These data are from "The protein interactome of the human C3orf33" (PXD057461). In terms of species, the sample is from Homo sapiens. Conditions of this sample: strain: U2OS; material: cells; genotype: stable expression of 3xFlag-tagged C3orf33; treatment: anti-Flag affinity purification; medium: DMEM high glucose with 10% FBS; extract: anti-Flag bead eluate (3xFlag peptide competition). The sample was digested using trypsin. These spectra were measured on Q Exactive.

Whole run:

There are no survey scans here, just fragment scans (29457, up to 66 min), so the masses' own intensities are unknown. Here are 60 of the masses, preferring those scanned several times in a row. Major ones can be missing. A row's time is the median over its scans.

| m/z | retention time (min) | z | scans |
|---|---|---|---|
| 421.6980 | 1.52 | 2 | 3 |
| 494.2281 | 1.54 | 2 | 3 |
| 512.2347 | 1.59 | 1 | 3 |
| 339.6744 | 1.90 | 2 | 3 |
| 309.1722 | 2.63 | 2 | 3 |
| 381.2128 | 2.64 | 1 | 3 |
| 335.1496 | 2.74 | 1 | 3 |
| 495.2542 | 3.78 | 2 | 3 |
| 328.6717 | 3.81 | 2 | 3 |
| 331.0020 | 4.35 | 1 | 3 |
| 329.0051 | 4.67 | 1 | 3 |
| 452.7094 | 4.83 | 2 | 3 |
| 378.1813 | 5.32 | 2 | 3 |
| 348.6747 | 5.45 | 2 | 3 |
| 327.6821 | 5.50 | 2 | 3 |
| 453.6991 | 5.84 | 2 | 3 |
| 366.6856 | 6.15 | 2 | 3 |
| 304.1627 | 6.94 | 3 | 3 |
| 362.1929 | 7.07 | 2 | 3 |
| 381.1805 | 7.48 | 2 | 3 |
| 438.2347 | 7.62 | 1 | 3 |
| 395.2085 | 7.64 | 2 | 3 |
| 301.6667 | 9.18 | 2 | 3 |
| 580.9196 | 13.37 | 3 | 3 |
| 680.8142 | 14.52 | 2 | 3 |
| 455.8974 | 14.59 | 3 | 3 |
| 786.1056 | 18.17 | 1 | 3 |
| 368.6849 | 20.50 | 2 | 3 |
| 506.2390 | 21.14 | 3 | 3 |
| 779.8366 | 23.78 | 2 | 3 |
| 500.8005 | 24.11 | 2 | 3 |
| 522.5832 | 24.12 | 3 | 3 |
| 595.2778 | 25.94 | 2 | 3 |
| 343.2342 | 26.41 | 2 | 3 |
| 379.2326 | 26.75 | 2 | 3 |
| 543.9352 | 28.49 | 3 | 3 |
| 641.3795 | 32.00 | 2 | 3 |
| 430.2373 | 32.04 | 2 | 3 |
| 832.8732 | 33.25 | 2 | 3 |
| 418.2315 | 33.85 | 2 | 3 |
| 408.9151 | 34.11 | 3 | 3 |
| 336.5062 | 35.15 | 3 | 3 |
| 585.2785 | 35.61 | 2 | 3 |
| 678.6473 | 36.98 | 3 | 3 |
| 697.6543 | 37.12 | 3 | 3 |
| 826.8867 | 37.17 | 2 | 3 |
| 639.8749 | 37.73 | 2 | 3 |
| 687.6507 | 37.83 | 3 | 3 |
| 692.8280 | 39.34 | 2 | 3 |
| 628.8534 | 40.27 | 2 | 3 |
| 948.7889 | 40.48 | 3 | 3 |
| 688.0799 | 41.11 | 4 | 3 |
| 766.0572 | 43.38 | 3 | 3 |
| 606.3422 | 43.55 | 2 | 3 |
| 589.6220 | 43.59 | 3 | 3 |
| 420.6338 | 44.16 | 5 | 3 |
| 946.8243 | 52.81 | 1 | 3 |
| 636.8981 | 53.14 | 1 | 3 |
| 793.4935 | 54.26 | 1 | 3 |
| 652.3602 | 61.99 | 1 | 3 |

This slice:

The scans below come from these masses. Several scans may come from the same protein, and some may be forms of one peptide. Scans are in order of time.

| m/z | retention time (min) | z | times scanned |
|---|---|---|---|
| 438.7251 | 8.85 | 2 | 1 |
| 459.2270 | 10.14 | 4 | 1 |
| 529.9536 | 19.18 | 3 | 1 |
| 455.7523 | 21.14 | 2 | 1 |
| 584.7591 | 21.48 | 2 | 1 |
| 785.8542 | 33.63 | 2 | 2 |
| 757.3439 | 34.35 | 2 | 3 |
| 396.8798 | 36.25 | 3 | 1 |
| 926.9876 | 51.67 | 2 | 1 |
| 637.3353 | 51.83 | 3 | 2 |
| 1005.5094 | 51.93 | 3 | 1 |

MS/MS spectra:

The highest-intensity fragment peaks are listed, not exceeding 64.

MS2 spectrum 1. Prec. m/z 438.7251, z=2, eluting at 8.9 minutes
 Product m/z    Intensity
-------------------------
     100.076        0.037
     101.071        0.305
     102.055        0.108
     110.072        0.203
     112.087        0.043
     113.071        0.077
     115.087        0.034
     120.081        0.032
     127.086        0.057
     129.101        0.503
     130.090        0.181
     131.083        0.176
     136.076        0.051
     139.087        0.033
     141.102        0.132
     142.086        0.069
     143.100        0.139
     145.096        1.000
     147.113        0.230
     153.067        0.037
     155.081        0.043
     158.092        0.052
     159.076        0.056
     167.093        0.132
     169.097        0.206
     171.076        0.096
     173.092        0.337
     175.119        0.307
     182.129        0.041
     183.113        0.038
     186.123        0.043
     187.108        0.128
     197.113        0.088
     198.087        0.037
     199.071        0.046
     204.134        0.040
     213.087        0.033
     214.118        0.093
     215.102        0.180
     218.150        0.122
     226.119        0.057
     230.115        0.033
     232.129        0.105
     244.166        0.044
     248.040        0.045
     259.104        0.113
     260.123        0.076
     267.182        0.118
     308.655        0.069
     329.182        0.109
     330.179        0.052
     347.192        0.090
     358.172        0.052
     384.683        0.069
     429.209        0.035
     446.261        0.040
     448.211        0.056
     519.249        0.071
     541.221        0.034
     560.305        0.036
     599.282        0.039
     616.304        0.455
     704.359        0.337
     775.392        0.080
Peak labels: 147.113: y1 +K | 218.150: y2 +A | 347.192: y3 +E | 446.261: y4 +V | 560.305: y5 +N | 704.359: y7 +SG | 775.392: y8 +A | 173.092: b2 +TA | 260.123: b3 +S | 129.101: y1-H2O | 329.182: y3-H2O | 155.081: b2-H2O | 145.096: a2 | 232.129: a3 | 259.104: int SGN | 358.172: int SGNV | 102.055: immonium E
Top hit: TASGNVEAK, near certain
Protein: Metastasis-associated protein MTA3 (MTA3, Q9BTC8)

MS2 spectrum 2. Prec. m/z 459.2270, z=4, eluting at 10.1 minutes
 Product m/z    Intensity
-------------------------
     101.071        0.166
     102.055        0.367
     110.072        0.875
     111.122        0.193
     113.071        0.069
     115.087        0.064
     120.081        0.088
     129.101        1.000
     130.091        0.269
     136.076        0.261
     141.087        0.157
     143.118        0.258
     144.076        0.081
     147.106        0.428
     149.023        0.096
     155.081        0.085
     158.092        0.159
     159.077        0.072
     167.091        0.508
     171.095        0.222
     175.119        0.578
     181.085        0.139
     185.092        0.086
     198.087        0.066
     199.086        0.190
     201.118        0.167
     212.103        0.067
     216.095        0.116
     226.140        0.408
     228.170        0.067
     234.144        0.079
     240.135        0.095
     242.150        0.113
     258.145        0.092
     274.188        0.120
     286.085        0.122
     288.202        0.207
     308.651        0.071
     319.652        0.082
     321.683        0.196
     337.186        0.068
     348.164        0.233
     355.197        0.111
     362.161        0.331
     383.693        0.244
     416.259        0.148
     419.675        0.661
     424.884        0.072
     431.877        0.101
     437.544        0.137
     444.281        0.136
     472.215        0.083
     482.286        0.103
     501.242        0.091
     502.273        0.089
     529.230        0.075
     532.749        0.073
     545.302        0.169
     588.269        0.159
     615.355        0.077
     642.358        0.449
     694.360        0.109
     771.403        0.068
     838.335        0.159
Peak labels: 175.119: y1 +R | 288.202: y2 +L | 416.259: y3 +Q | 545.302: y4 +E | 642.358: y5 +P | 321.683: y5²⁺ | 771.403: y6 +E | 472.215: b4 | 529.230: b5 +G | 362.161: b6²⁺ +H[Carbamidomethyl] | 838.335: b7 +D | 419.675: b7²⁺ | 158.092: y1-NH3 | 501.242: a5 | 337.186: int PKE-H2O | 355.197: int PKE | 101.071: immonium Q | 102.055: immonium E | 110.072: immonium H
Top hit: RGEEGH[Carbamidomethyl]DPKEPEQLR, toss-up; [Carbamidomethyl]-RGEEGHDPKEPEQLR, long shot
Protein: Heterogeneous nuclear ribonucleoprotein A3 (HNRNPA3, P51991), if the peptide is right

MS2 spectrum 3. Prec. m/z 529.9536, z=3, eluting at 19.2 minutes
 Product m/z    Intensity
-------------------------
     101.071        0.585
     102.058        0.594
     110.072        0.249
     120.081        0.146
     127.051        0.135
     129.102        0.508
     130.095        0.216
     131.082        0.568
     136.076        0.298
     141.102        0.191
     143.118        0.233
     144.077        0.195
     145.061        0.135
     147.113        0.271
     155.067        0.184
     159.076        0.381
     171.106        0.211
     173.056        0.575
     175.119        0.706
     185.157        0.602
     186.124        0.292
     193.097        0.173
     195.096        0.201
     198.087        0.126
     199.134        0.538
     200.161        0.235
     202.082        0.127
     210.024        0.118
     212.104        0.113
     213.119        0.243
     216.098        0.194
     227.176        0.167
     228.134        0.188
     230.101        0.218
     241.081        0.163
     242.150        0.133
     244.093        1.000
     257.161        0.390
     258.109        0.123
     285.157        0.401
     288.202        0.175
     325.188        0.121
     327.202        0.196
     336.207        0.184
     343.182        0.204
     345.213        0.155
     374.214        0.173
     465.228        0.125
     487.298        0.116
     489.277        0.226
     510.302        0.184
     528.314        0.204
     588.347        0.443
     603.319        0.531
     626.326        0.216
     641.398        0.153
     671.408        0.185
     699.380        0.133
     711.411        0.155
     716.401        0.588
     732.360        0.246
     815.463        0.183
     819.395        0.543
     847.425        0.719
Peak labels: 175.119: y1 +R | 288.202: y2 +L | 489.277: y4 +SN | 603.319: y5 +N | 732.360: y6 +E | 819.395: y7 +S | 186.124: b1 +[Carbamidomethyl]-K | 528.314: b4 +LQT | 641.398: b5 +L | 465.228: y8-H2O²⁺ | 141.102: b2-H2O²⁺ | 510.302: b4-H2O | 101.071: immonium Q
Top hit: [Carbamidomethyl]-KLQTLQSENSNLR, toss-up; K[Carbamidomethyl]LQTLQSENSNLR, long shot
Protein: ARF GTPase-activating protein GIT2 (GIT2, Q14161), if the peptide is right

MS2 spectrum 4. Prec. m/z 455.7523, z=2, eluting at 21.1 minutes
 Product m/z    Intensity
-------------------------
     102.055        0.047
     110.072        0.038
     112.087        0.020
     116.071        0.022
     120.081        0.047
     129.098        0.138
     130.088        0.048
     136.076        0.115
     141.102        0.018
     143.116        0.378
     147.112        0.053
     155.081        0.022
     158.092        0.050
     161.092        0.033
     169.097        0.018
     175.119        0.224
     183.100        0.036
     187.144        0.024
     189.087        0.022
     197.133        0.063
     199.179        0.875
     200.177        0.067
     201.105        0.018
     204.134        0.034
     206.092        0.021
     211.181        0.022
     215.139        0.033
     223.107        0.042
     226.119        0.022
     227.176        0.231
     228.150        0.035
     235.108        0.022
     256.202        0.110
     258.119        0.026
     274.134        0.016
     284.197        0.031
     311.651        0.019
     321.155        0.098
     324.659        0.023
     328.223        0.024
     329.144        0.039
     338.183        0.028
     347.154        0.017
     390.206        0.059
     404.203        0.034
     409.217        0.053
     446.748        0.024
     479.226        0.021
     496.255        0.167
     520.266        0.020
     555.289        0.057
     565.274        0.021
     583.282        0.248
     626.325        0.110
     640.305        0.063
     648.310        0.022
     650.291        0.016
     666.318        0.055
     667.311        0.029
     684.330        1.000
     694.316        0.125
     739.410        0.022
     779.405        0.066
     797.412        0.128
Peak labels: 175.119: y1 +R | 338.183: y2 +Y | 409.217: y3 +A | 496.255: y4 +S | 583.282: y5 +S | 684.330: y6 +T | 797.412: y7 +L | 227.176: b2 +LL | 328.223: b3 +T | 158.092: y1-NH3 | 321.155: y2-NH3 | 479.226: y4-NH3 | 565.274: y5-H2O | 666.318: y6-H2O | 667.311: y6-NH3 | 779.405: y7-H2O | 390.206: y7-H2O²⁺ | 199.179: a2 | 446.748: parent-H2O²⁺ | 161.092: int TS-CO | 187.144: int LT-CO | 189.087: int TS | 215.139: int LT | 235.108: int AY | 347.154: int TSSA | 112.087: immonium R-NH3 | 136.076: immonium Y
Top hit: LLTSSAYR, near certain
Protein: ARF GTPase-activating protein GIT2 (GIT2, Q14161)

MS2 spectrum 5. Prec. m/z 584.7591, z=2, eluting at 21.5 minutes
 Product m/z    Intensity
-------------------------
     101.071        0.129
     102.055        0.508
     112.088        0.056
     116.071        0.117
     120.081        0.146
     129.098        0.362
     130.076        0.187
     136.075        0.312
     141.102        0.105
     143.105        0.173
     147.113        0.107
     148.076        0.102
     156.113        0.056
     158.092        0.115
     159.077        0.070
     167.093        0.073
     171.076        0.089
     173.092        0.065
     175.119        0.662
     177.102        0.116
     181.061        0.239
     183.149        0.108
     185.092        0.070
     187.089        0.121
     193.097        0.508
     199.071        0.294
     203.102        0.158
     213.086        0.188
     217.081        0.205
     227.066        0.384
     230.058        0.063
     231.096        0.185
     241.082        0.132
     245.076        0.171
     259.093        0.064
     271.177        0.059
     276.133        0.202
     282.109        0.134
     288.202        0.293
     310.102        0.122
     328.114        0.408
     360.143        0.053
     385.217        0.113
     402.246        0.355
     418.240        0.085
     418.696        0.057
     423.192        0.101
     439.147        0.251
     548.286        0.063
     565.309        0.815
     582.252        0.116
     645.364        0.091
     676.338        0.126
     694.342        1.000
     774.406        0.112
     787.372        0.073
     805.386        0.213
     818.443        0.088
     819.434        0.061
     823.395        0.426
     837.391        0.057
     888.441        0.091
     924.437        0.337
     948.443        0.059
Peak labels: 175.119: y1 +R | 288.202: y2 +L | 402.246: y3 +N | 565.309: y4 +Y | 823.395: y6 +EE | 924.437: y7 +T | 245.076: b2 +ED | 158.092: y1-NH3 | 271.177: y2-NH3 | 385.217: y3-NH3 | 548.286: y4-NH3 | 676.338: y5-H2O | 805.386: y6-H2O | 227.066: b2-H2O | 328.114: b3-H2O | 102.055: a1 | 217.081: a2 | 203.102: int TE-CO | 213.086: int TE-H2O | 231.096: int TE | 241.082: int EE-H2O | 259.093: int EE | 360.143: int TEE | 112.088: immonium R-NH3 | 136.075: immonium Y
Top hit: EDTEEYNLR, near certain
Protein: Heterogeneous nuclear ribonucleoprotein A3 (HNRNPA3, P51991)

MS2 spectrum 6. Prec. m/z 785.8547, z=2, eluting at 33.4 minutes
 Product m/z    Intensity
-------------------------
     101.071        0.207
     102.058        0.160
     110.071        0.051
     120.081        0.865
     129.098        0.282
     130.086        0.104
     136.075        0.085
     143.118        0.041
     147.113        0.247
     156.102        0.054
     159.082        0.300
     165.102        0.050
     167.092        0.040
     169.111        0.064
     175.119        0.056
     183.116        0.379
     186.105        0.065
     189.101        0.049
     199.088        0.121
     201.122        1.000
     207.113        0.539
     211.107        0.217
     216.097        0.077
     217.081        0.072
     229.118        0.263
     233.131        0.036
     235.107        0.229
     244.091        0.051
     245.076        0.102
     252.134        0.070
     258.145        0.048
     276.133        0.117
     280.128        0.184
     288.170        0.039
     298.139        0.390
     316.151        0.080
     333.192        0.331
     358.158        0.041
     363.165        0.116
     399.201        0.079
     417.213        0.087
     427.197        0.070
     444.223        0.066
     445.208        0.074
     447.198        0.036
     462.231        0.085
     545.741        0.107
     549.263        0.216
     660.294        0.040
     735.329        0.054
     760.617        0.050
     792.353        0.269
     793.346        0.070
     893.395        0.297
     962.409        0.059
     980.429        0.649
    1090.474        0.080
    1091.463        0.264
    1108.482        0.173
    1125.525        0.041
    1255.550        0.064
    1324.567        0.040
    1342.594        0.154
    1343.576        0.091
Peak labels: 147.113: y1 +K | 333.192: y2 +W | 462.231: y3 +E | 549.263: y4 +S | 735.329: y5 +E[Carbamidomethyl] | 792.353: y6 +G | 893.395: y7 +T | 447.198: y7²⁺ | 980.429: y8 +S | 1108.482: y9 +Q | 1255.550: y10 +F | 1342.594: y11 +S | 229.118: b2 +EV | 316.151: b3 +S | 130.086: y1-NH3 | 444.223: y3-H2O | 962.409: y8-H2O | 1090.474: y9-H2O | 545.741: y9-H2O²⁺ | 1324.567: y11-H2O | 211.107: b2-H2O | 298.139: b3-H2O | 445.208: b4-H2O | 660.294: b6-H2O | 1091.463: b10-H2O | 201.122: a2 | 207.113: int SF-CO | 216.097: int QS | 217.081: int SE | 235.107: int SF | 244.091: int GE[Carbamidomethyl] | 276.133: int FQ | 363.165: int SFQ | 101.071: immonium Q | 120.081: immonium F
Top hit: EVSFQSTGE[Carbamidomethyl]SEWK, very likely
Protein: Complement component 1 Q subcomponent-binding protein, mitochondrial (C1QBP, Q07021)

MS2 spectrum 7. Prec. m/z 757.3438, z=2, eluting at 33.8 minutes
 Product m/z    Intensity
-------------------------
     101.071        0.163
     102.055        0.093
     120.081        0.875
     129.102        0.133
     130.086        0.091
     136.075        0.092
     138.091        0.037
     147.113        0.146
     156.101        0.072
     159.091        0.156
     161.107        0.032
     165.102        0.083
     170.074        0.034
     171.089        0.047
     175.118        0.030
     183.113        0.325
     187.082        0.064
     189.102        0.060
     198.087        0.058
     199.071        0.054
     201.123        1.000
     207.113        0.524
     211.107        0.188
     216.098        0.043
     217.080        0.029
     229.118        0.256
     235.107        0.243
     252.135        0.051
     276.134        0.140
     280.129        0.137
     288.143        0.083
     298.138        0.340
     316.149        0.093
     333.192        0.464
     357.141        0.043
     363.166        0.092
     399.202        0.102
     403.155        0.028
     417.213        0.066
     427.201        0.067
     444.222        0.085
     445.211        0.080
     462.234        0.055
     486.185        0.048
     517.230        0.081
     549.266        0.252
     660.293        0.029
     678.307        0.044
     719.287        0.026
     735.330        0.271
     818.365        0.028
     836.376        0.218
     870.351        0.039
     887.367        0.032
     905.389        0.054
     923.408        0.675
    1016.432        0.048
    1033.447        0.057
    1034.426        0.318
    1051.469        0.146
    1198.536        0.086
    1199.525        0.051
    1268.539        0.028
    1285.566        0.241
Relative to scan 6, this peptide measures about 57.02 Da lighter. Shared peaks include scan 6's b2, b3, y1, y2, y3 and y4. Shifted by that mass: scan 6's y6 to 735.330, y8 to 923.408, y9 to 1051.469, y10 to 1198.536, y11 to 1285.566.
Peak labels: 147.113: y1 +K | 333.192: y2 +W | 462.234: y3 +E | 549.266: y4 +S | 735.330: y6 +GE | 923.408: y8 +ST | 1051.469: y9 +Q | 1198.536: y10 +F | 1285.566: y11 +S | 229.118: b2 +EV | 316.149: b3 +S | 678.307: b6 +FQS | 836.376: b8 +TG | 129.102: y1-H2O | 130.086: y1-NH3 | 444.222: y3-H2O | 1033.447: y9-H2O | 517.230: y9-H2O²⁺ | 1268.539: y11-NH3 | 211.107: b2-H2O | 298.138: b3-H2O | 445.211: b4-H2O | 660.293: b6-H2O | 818.365: b8-H2O | 102.055: a1 | 201.123: a2 | 198.087: int QS-H2O | 199.071: int ES-H2O | 207.113: int SF-CO | 216.098: int QS | 217.080: int ES | 235.107: int SF | 276.134: int FQ | 363.166: int SFQ | 101.071: immonium Q | 120.081: immonium F | 159.091: immonium W
Top hit: EVSFQSTGESEWK, near certain
Protein: Complement component 1 Q subcomponent-binding protein, mitochondrial (C1QBP, Q07021)

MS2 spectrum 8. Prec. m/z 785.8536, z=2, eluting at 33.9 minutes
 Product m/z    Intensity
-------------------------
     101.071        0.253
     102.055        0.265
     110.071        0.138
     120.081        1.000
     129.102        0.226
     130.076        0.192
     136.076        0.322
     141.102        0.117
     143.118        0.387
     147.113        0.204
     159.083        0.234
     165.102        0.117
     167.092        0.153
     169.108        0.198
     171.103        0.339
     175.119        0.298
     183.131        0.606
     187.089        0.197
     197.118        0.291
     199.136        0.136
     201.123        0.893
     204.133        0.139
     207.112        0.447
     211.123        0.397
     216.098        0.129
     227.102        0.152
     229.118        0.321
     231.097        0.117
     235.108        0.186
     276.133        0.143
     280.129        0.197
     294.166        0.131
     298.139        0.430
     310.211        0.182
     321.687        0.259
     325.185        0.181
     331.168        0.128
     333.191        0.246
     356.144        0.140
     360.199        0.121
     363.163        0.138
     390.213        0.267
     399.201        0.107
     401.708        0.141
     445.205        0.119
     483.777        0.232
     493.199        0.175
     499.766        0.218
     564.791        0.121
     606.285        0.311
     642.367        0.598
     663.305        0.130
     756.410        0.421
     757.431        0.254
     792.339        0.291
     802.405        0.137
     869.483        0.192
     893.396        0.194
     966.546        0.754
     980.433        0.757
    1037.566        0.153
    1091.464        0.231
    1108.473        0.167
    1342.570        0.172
Same precursor as scan 6. A modification may sit on another residue here, which would move the fragments between the two sites. Shared peaks include scan 6's b2, y1, y2, y6, y7, y8, y9 and y11.
Peak labels: 147.113: y1 +K | 333.191: y2 +W | 606.285: y4 +SE[Carbamidomethyl] | 792.339: y6 +GE | 893.396: y7 +T | 980.433: y8 +S | 1108.473: y9 +Q | 1342.570: y11 +SF | 229.118: b2 +EV | 129.102: y1-H2O | 1091.464: y9-NH3 | 298.139: b3-H2O | 445.205: b4-H2O | 102.055: a1 | 201.123: a2 | 363.163: int SFQ | 101.071: immonium Q | 120.081: immonium F
Top hit: EVSFQSTGESE[Carbamidomethyl]WK, likely
Protein: Complement component 1 Q subcomponent-binding protein, mitochondrial (C1QBP, Q07021), if the peptide is right

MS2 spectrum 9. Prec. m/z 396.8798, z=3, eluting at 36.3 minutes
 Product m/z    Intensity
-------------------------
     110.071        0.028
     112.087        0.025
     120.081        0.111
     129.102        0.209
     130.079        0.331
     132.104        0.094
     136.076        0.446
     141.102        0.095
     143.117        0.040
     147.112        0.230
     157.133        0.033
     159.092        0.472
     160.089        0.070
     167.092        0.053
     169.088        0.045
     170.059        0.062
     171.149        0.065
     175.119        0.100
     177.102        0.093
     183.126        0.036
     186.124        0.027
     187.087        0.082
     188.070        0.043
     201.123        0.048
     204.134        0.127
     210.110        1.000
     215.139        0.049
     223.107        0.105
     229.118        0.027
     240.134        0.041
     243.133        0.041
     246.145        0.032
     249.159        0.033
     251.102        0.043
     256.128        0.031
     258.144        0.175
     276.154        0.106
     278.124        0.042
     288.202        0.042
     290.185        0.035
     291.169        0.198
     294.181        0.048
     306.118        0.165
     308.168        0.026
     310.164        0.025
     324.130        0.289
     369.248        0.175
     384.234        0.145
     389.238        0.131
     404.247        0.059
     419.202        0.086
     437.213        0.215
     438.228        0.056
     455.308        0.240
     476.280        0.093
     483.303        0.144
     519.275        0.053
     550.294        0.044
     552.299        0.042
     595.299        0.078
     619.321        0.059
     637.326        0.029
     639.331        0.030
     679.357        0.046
Peak labels: 147.112: y1 +K | 276.154: y2 +E | 389.238: y3 +L | 552.299: y4 +Y | 639.331: y5 +S | 324.130: b2 +EH[Carbamidomethyl] | 437.213: b3 +L | 550.294: b4 +L | 637.326: b5 +S | 129.102: y1-H2O | 258.144: y2-H2O | 306.118: b2-H2O | 419.202: b3-H2O | 619.321: b5-H2O | 310.164: b5-H2O²⁺ | 201.123: int LS | 215.139: int LE-CO | 223.107: int SY-CO | 243.133: int LE | 251.102: int SY | 308.168: int H[Carbamidomethyl]L | 110.071: immonium H | 136.076: immonium Y
Top hit: EH[Carbamidomethyl]LLSYLEK, toss-up; [Carbamidomethyl]-EHLLSYLEK, long shot; E[Carbamidomethyl]HLLSYLEK, long shot
Protein: Tropomodulin-3 (TMOD3, Q9NYL9), if the peptide is right

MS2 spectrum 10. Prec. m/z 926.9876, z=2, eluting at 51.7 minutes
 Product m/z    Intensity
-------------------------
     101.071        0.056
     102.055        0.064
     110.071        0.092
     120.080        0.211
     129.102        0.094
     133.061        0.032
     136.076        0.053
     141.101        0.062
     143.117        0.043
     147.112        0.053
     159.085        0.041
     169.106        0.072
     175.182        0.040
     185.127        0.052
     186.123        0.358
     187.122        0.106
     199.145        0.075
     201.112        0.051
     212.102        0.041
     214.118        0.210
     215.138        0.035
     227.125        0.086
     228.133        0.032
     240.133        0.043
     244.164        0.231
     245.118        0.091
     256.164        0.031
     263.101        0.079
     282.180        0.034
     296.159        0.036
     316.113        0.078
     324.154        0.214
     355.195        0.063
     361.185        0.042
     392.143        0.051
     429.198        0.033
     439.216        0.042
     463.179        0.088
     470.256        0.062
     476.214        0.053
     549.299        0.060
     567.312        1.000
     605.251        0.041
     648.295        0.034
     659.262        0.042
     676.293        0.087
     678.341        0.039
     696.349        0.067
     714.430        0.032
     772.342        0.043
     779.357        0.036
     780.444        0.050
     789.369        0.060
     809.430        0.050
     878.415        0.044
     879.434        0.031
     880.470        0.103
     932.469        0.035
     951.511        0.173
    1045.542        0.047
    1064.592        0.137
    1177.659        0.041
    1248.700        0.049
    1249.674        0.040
Peak labels: 147.112: y1 +K | 244.164: y2 +P | 470.256: y4 +PE | 567.312: y5 +P | 696.349: y6 +E | 809.430: y7 +L | 880.470: y8 +A | 951.511: y9 +A | 1064.592: y10 +L | 1177.659: y11 +I | 1248.700: y12 +A | 214.118: b2 +NV | 361.185: b3 +F | 476.214: b4 +D | 605.251: b5 +E | 676.293: b6 +A | 789.369: b7 +I | 129.102: y1-H2O | 355.195: y3-H2O | 549.299: y5-H2O | 678.341: y6-H2O | 659.262: b6-NH3 | 772.342: b7-NH3 | 186.123: a2 | 648.295: a6 | 185.127: int AI | 256.164: int LAA | 263.101: int FD | 316.113: int DEA | 324.154: int EPP | 392.143: int FDE | 429.198: int DEAI | 463.179: int FDEA | 102.055: immonium E | 120.080: immonium F
Top hit: NVFDEAILAALEPPEPK, near certain
Protein: Cell division control protein 42 homolog (CDC42, P60953)

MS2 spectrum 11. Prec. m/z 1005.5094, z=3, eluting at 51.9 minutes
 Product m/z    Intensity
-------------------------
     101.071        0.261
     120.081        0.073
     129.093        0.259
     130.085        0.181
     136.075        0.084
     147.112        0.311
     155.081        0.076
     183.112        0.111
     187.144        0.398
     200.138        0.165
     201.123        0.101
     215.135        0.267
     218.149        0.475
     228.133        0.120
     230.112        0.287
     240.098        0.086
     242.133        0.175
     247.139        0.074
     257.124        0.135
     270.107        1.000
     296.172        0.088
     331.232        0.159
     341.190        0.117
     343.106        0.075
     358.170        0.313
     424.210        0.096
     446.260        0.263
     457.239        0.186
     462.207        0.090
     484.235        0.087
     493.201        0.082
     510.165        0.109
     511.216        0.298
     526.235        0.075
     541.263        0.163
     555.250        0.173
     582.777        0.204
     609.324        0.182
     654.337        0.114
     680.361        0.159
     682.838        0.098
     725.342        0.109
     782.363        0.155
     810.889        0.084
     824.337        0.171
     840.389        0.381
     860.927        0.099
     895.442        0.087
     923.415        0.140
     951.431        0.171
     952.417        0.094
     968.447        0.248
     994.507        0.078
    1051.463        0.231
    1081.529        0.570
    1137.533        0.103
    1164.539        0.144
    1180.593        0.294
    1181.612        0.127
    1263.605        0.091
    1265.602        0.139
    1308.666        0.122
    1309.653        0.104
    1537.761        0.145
Peak labels: 147.112: y1 +K | 218.149: y2 +A | 331.232: y3 +I | 446.260: y4 +D | 609.324: y5 +Y | 680.361: y6 +A | 840.389: y7 +C[Carbamidomethyl] | 968.447: y8 +Q | 1081.529: y9 +I | 541.263: y9²⁺ | 1180.593: y10 +V | 1308.666: y11 +Q | 1537.761: y13 +TQ | 215.135: b2 +TL | 484.235: b5 +PGD | 725.342: b8 +PGS | 1137.533: b12 | 1265.602: b13 +Q | 130.085: y1-NH3 | 200.138: y2-H2O | 201.123: y2-NH3 | 951.431: y8-NH3 | 187.144: a2 | 155.081: int PG | 228.133: int VQ | 230.112: int TQ | 257.124: int QQ | 270.107: int PGD | 358.170: int TQQ | 457.239: int VTQQ | 510.165: int C[Carbamidomethyl]AYD | 511.216: int PGDPGS | 101.071: immonium Q | 136.075: immonium Y
Top hit: TLPGDPGSPTDVQLVTQQVIQC[Carbamidomethyl]AYDIAK, near certain
Protein: ARF GTPase-activating protein GIT2 (GIT2, Q14161)

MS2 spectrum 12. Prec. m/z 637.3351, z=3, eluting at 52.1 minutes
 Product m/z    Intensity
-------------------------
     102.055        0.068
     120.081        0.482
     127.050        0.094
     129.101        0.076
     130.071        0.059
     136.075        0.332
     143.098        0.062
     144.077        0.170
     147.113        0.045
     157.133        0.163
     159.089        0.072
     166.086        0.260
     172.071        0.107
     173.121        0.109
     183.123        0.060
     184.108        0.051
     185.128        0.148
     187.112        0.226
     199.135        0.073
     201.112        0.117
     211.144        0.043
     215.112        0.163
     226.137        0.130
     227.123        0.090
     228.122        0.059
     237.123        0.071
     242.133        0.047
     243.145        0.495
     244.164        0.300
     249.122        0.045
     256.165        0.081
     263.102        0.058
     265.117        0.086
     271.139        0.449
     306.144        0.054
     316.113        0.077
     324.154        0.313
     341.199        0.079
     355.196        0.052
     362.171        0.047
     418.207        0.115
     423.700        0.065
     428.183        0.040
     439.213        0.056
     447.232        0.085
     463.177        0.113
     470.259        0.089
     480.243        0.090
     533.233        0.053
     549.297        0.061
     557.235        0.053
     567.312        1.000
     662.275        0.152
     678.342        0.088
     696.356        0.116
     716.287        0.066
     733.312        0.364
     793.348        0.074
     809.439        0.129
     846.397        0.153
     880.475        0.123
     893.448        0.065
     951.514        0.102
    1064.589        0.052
Compared with scan 10, the neutral mass is about 57.02 Da heavier. The peaks in common include scan 10's y2, y4, y5, y6, y7, y8, y9 and y10. Moved by the same mass: scan 10's b2 to 271.139, b3 to 418.207, b4 to 533.233, b5 to 662.275, b6 to 733.312.
Peak labels: 147.113: y1 +K | 244.164: y2 +P | 470.259: y4 +PE | 567.312: y5 +P | 696.356: y6 +E | 809.439: y7 +L | 880.475: y8 +A | 951.514: y9 +A | 1064.589: y10 +L | 172.071: b1 +[Carbamidomethyl]-N | 271.139: b2 +V | 418.207: b3 +F | 533.233: b4 +D | 662.275: b5 +E | 733.312: b6 +A | 846.397: b7 +I | 129.101: y1-H2O | 355.196: y3-H2O | 227.123: y4-NH3²⁺ | 549.297: y5-H2O | 678.342: y6-H2O | 716.287: b6-NH3 | 144.077: a1 | 243.145: a2 | 157.133: int AI-CO | 185.128: int AI | 256.165: int LAA | 263.102: int FD | 306.144: int EPP-H2O | 316.113: int DEA | 324.154: int EPP | 362.171: int VFD | 102.055: immonium E | 120.081: immonium F
Top hit: [Carbamidomethyl]-NVFDEAILAALEPPEPK, very likely
Protein: Cell division control protein 42 homolog (CDC42, P60953)

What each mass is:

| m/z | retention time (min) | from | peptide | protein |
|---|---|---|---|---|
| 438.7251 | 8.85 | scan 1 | TASGNVEAK | MTA3 |
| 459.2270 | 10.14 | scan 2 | RGEEGH[Carbamidomethyl]DPKEPEQLR (uncertain) | HNRNPA3, if the peptide is right |
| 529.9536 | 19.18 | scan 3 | [Carbamidomethyl]-KLQTLQSENSNLR (uncertain) | GIT2, if the peptide is right |
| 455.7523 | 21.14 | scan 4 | LLTSSAYR | GIT2 |
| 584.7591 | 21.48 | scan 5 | EDTEEYNLR | HNRNPA3 |
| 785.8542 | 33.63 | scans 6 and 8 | EVSFQSTGE[Carbamidomethyl]SEWK | C1QBP |
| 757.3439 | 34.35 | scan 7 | EVSFQSTGESEWK | C1QBP |
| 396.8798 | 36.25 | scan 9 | EH[Carbamidomethyl]LLSYLEK (only a guess) | TMOD3, if the peptide is right |
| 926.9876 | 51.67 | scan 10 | NVFDEAILAALEPPEPK | CDC42 |
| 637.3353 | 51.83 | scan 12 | [Carbamidomethyl]-NVFDEAILAALEPPEPK | CDC42 |
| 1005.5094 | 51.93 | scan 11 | TLPGDPGSPTDVQLVTQQVIQC[Carbamidomethyl]AYDIAK | GIT2 |

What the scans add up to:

- Scans 4 and 11: 2 peptides of ARF GTPase-activating protein GIT2 (GIT2, Q14161). These scans cover residues 702-709 and 717-744 of its 759 residues. Scan 3 may belong here too.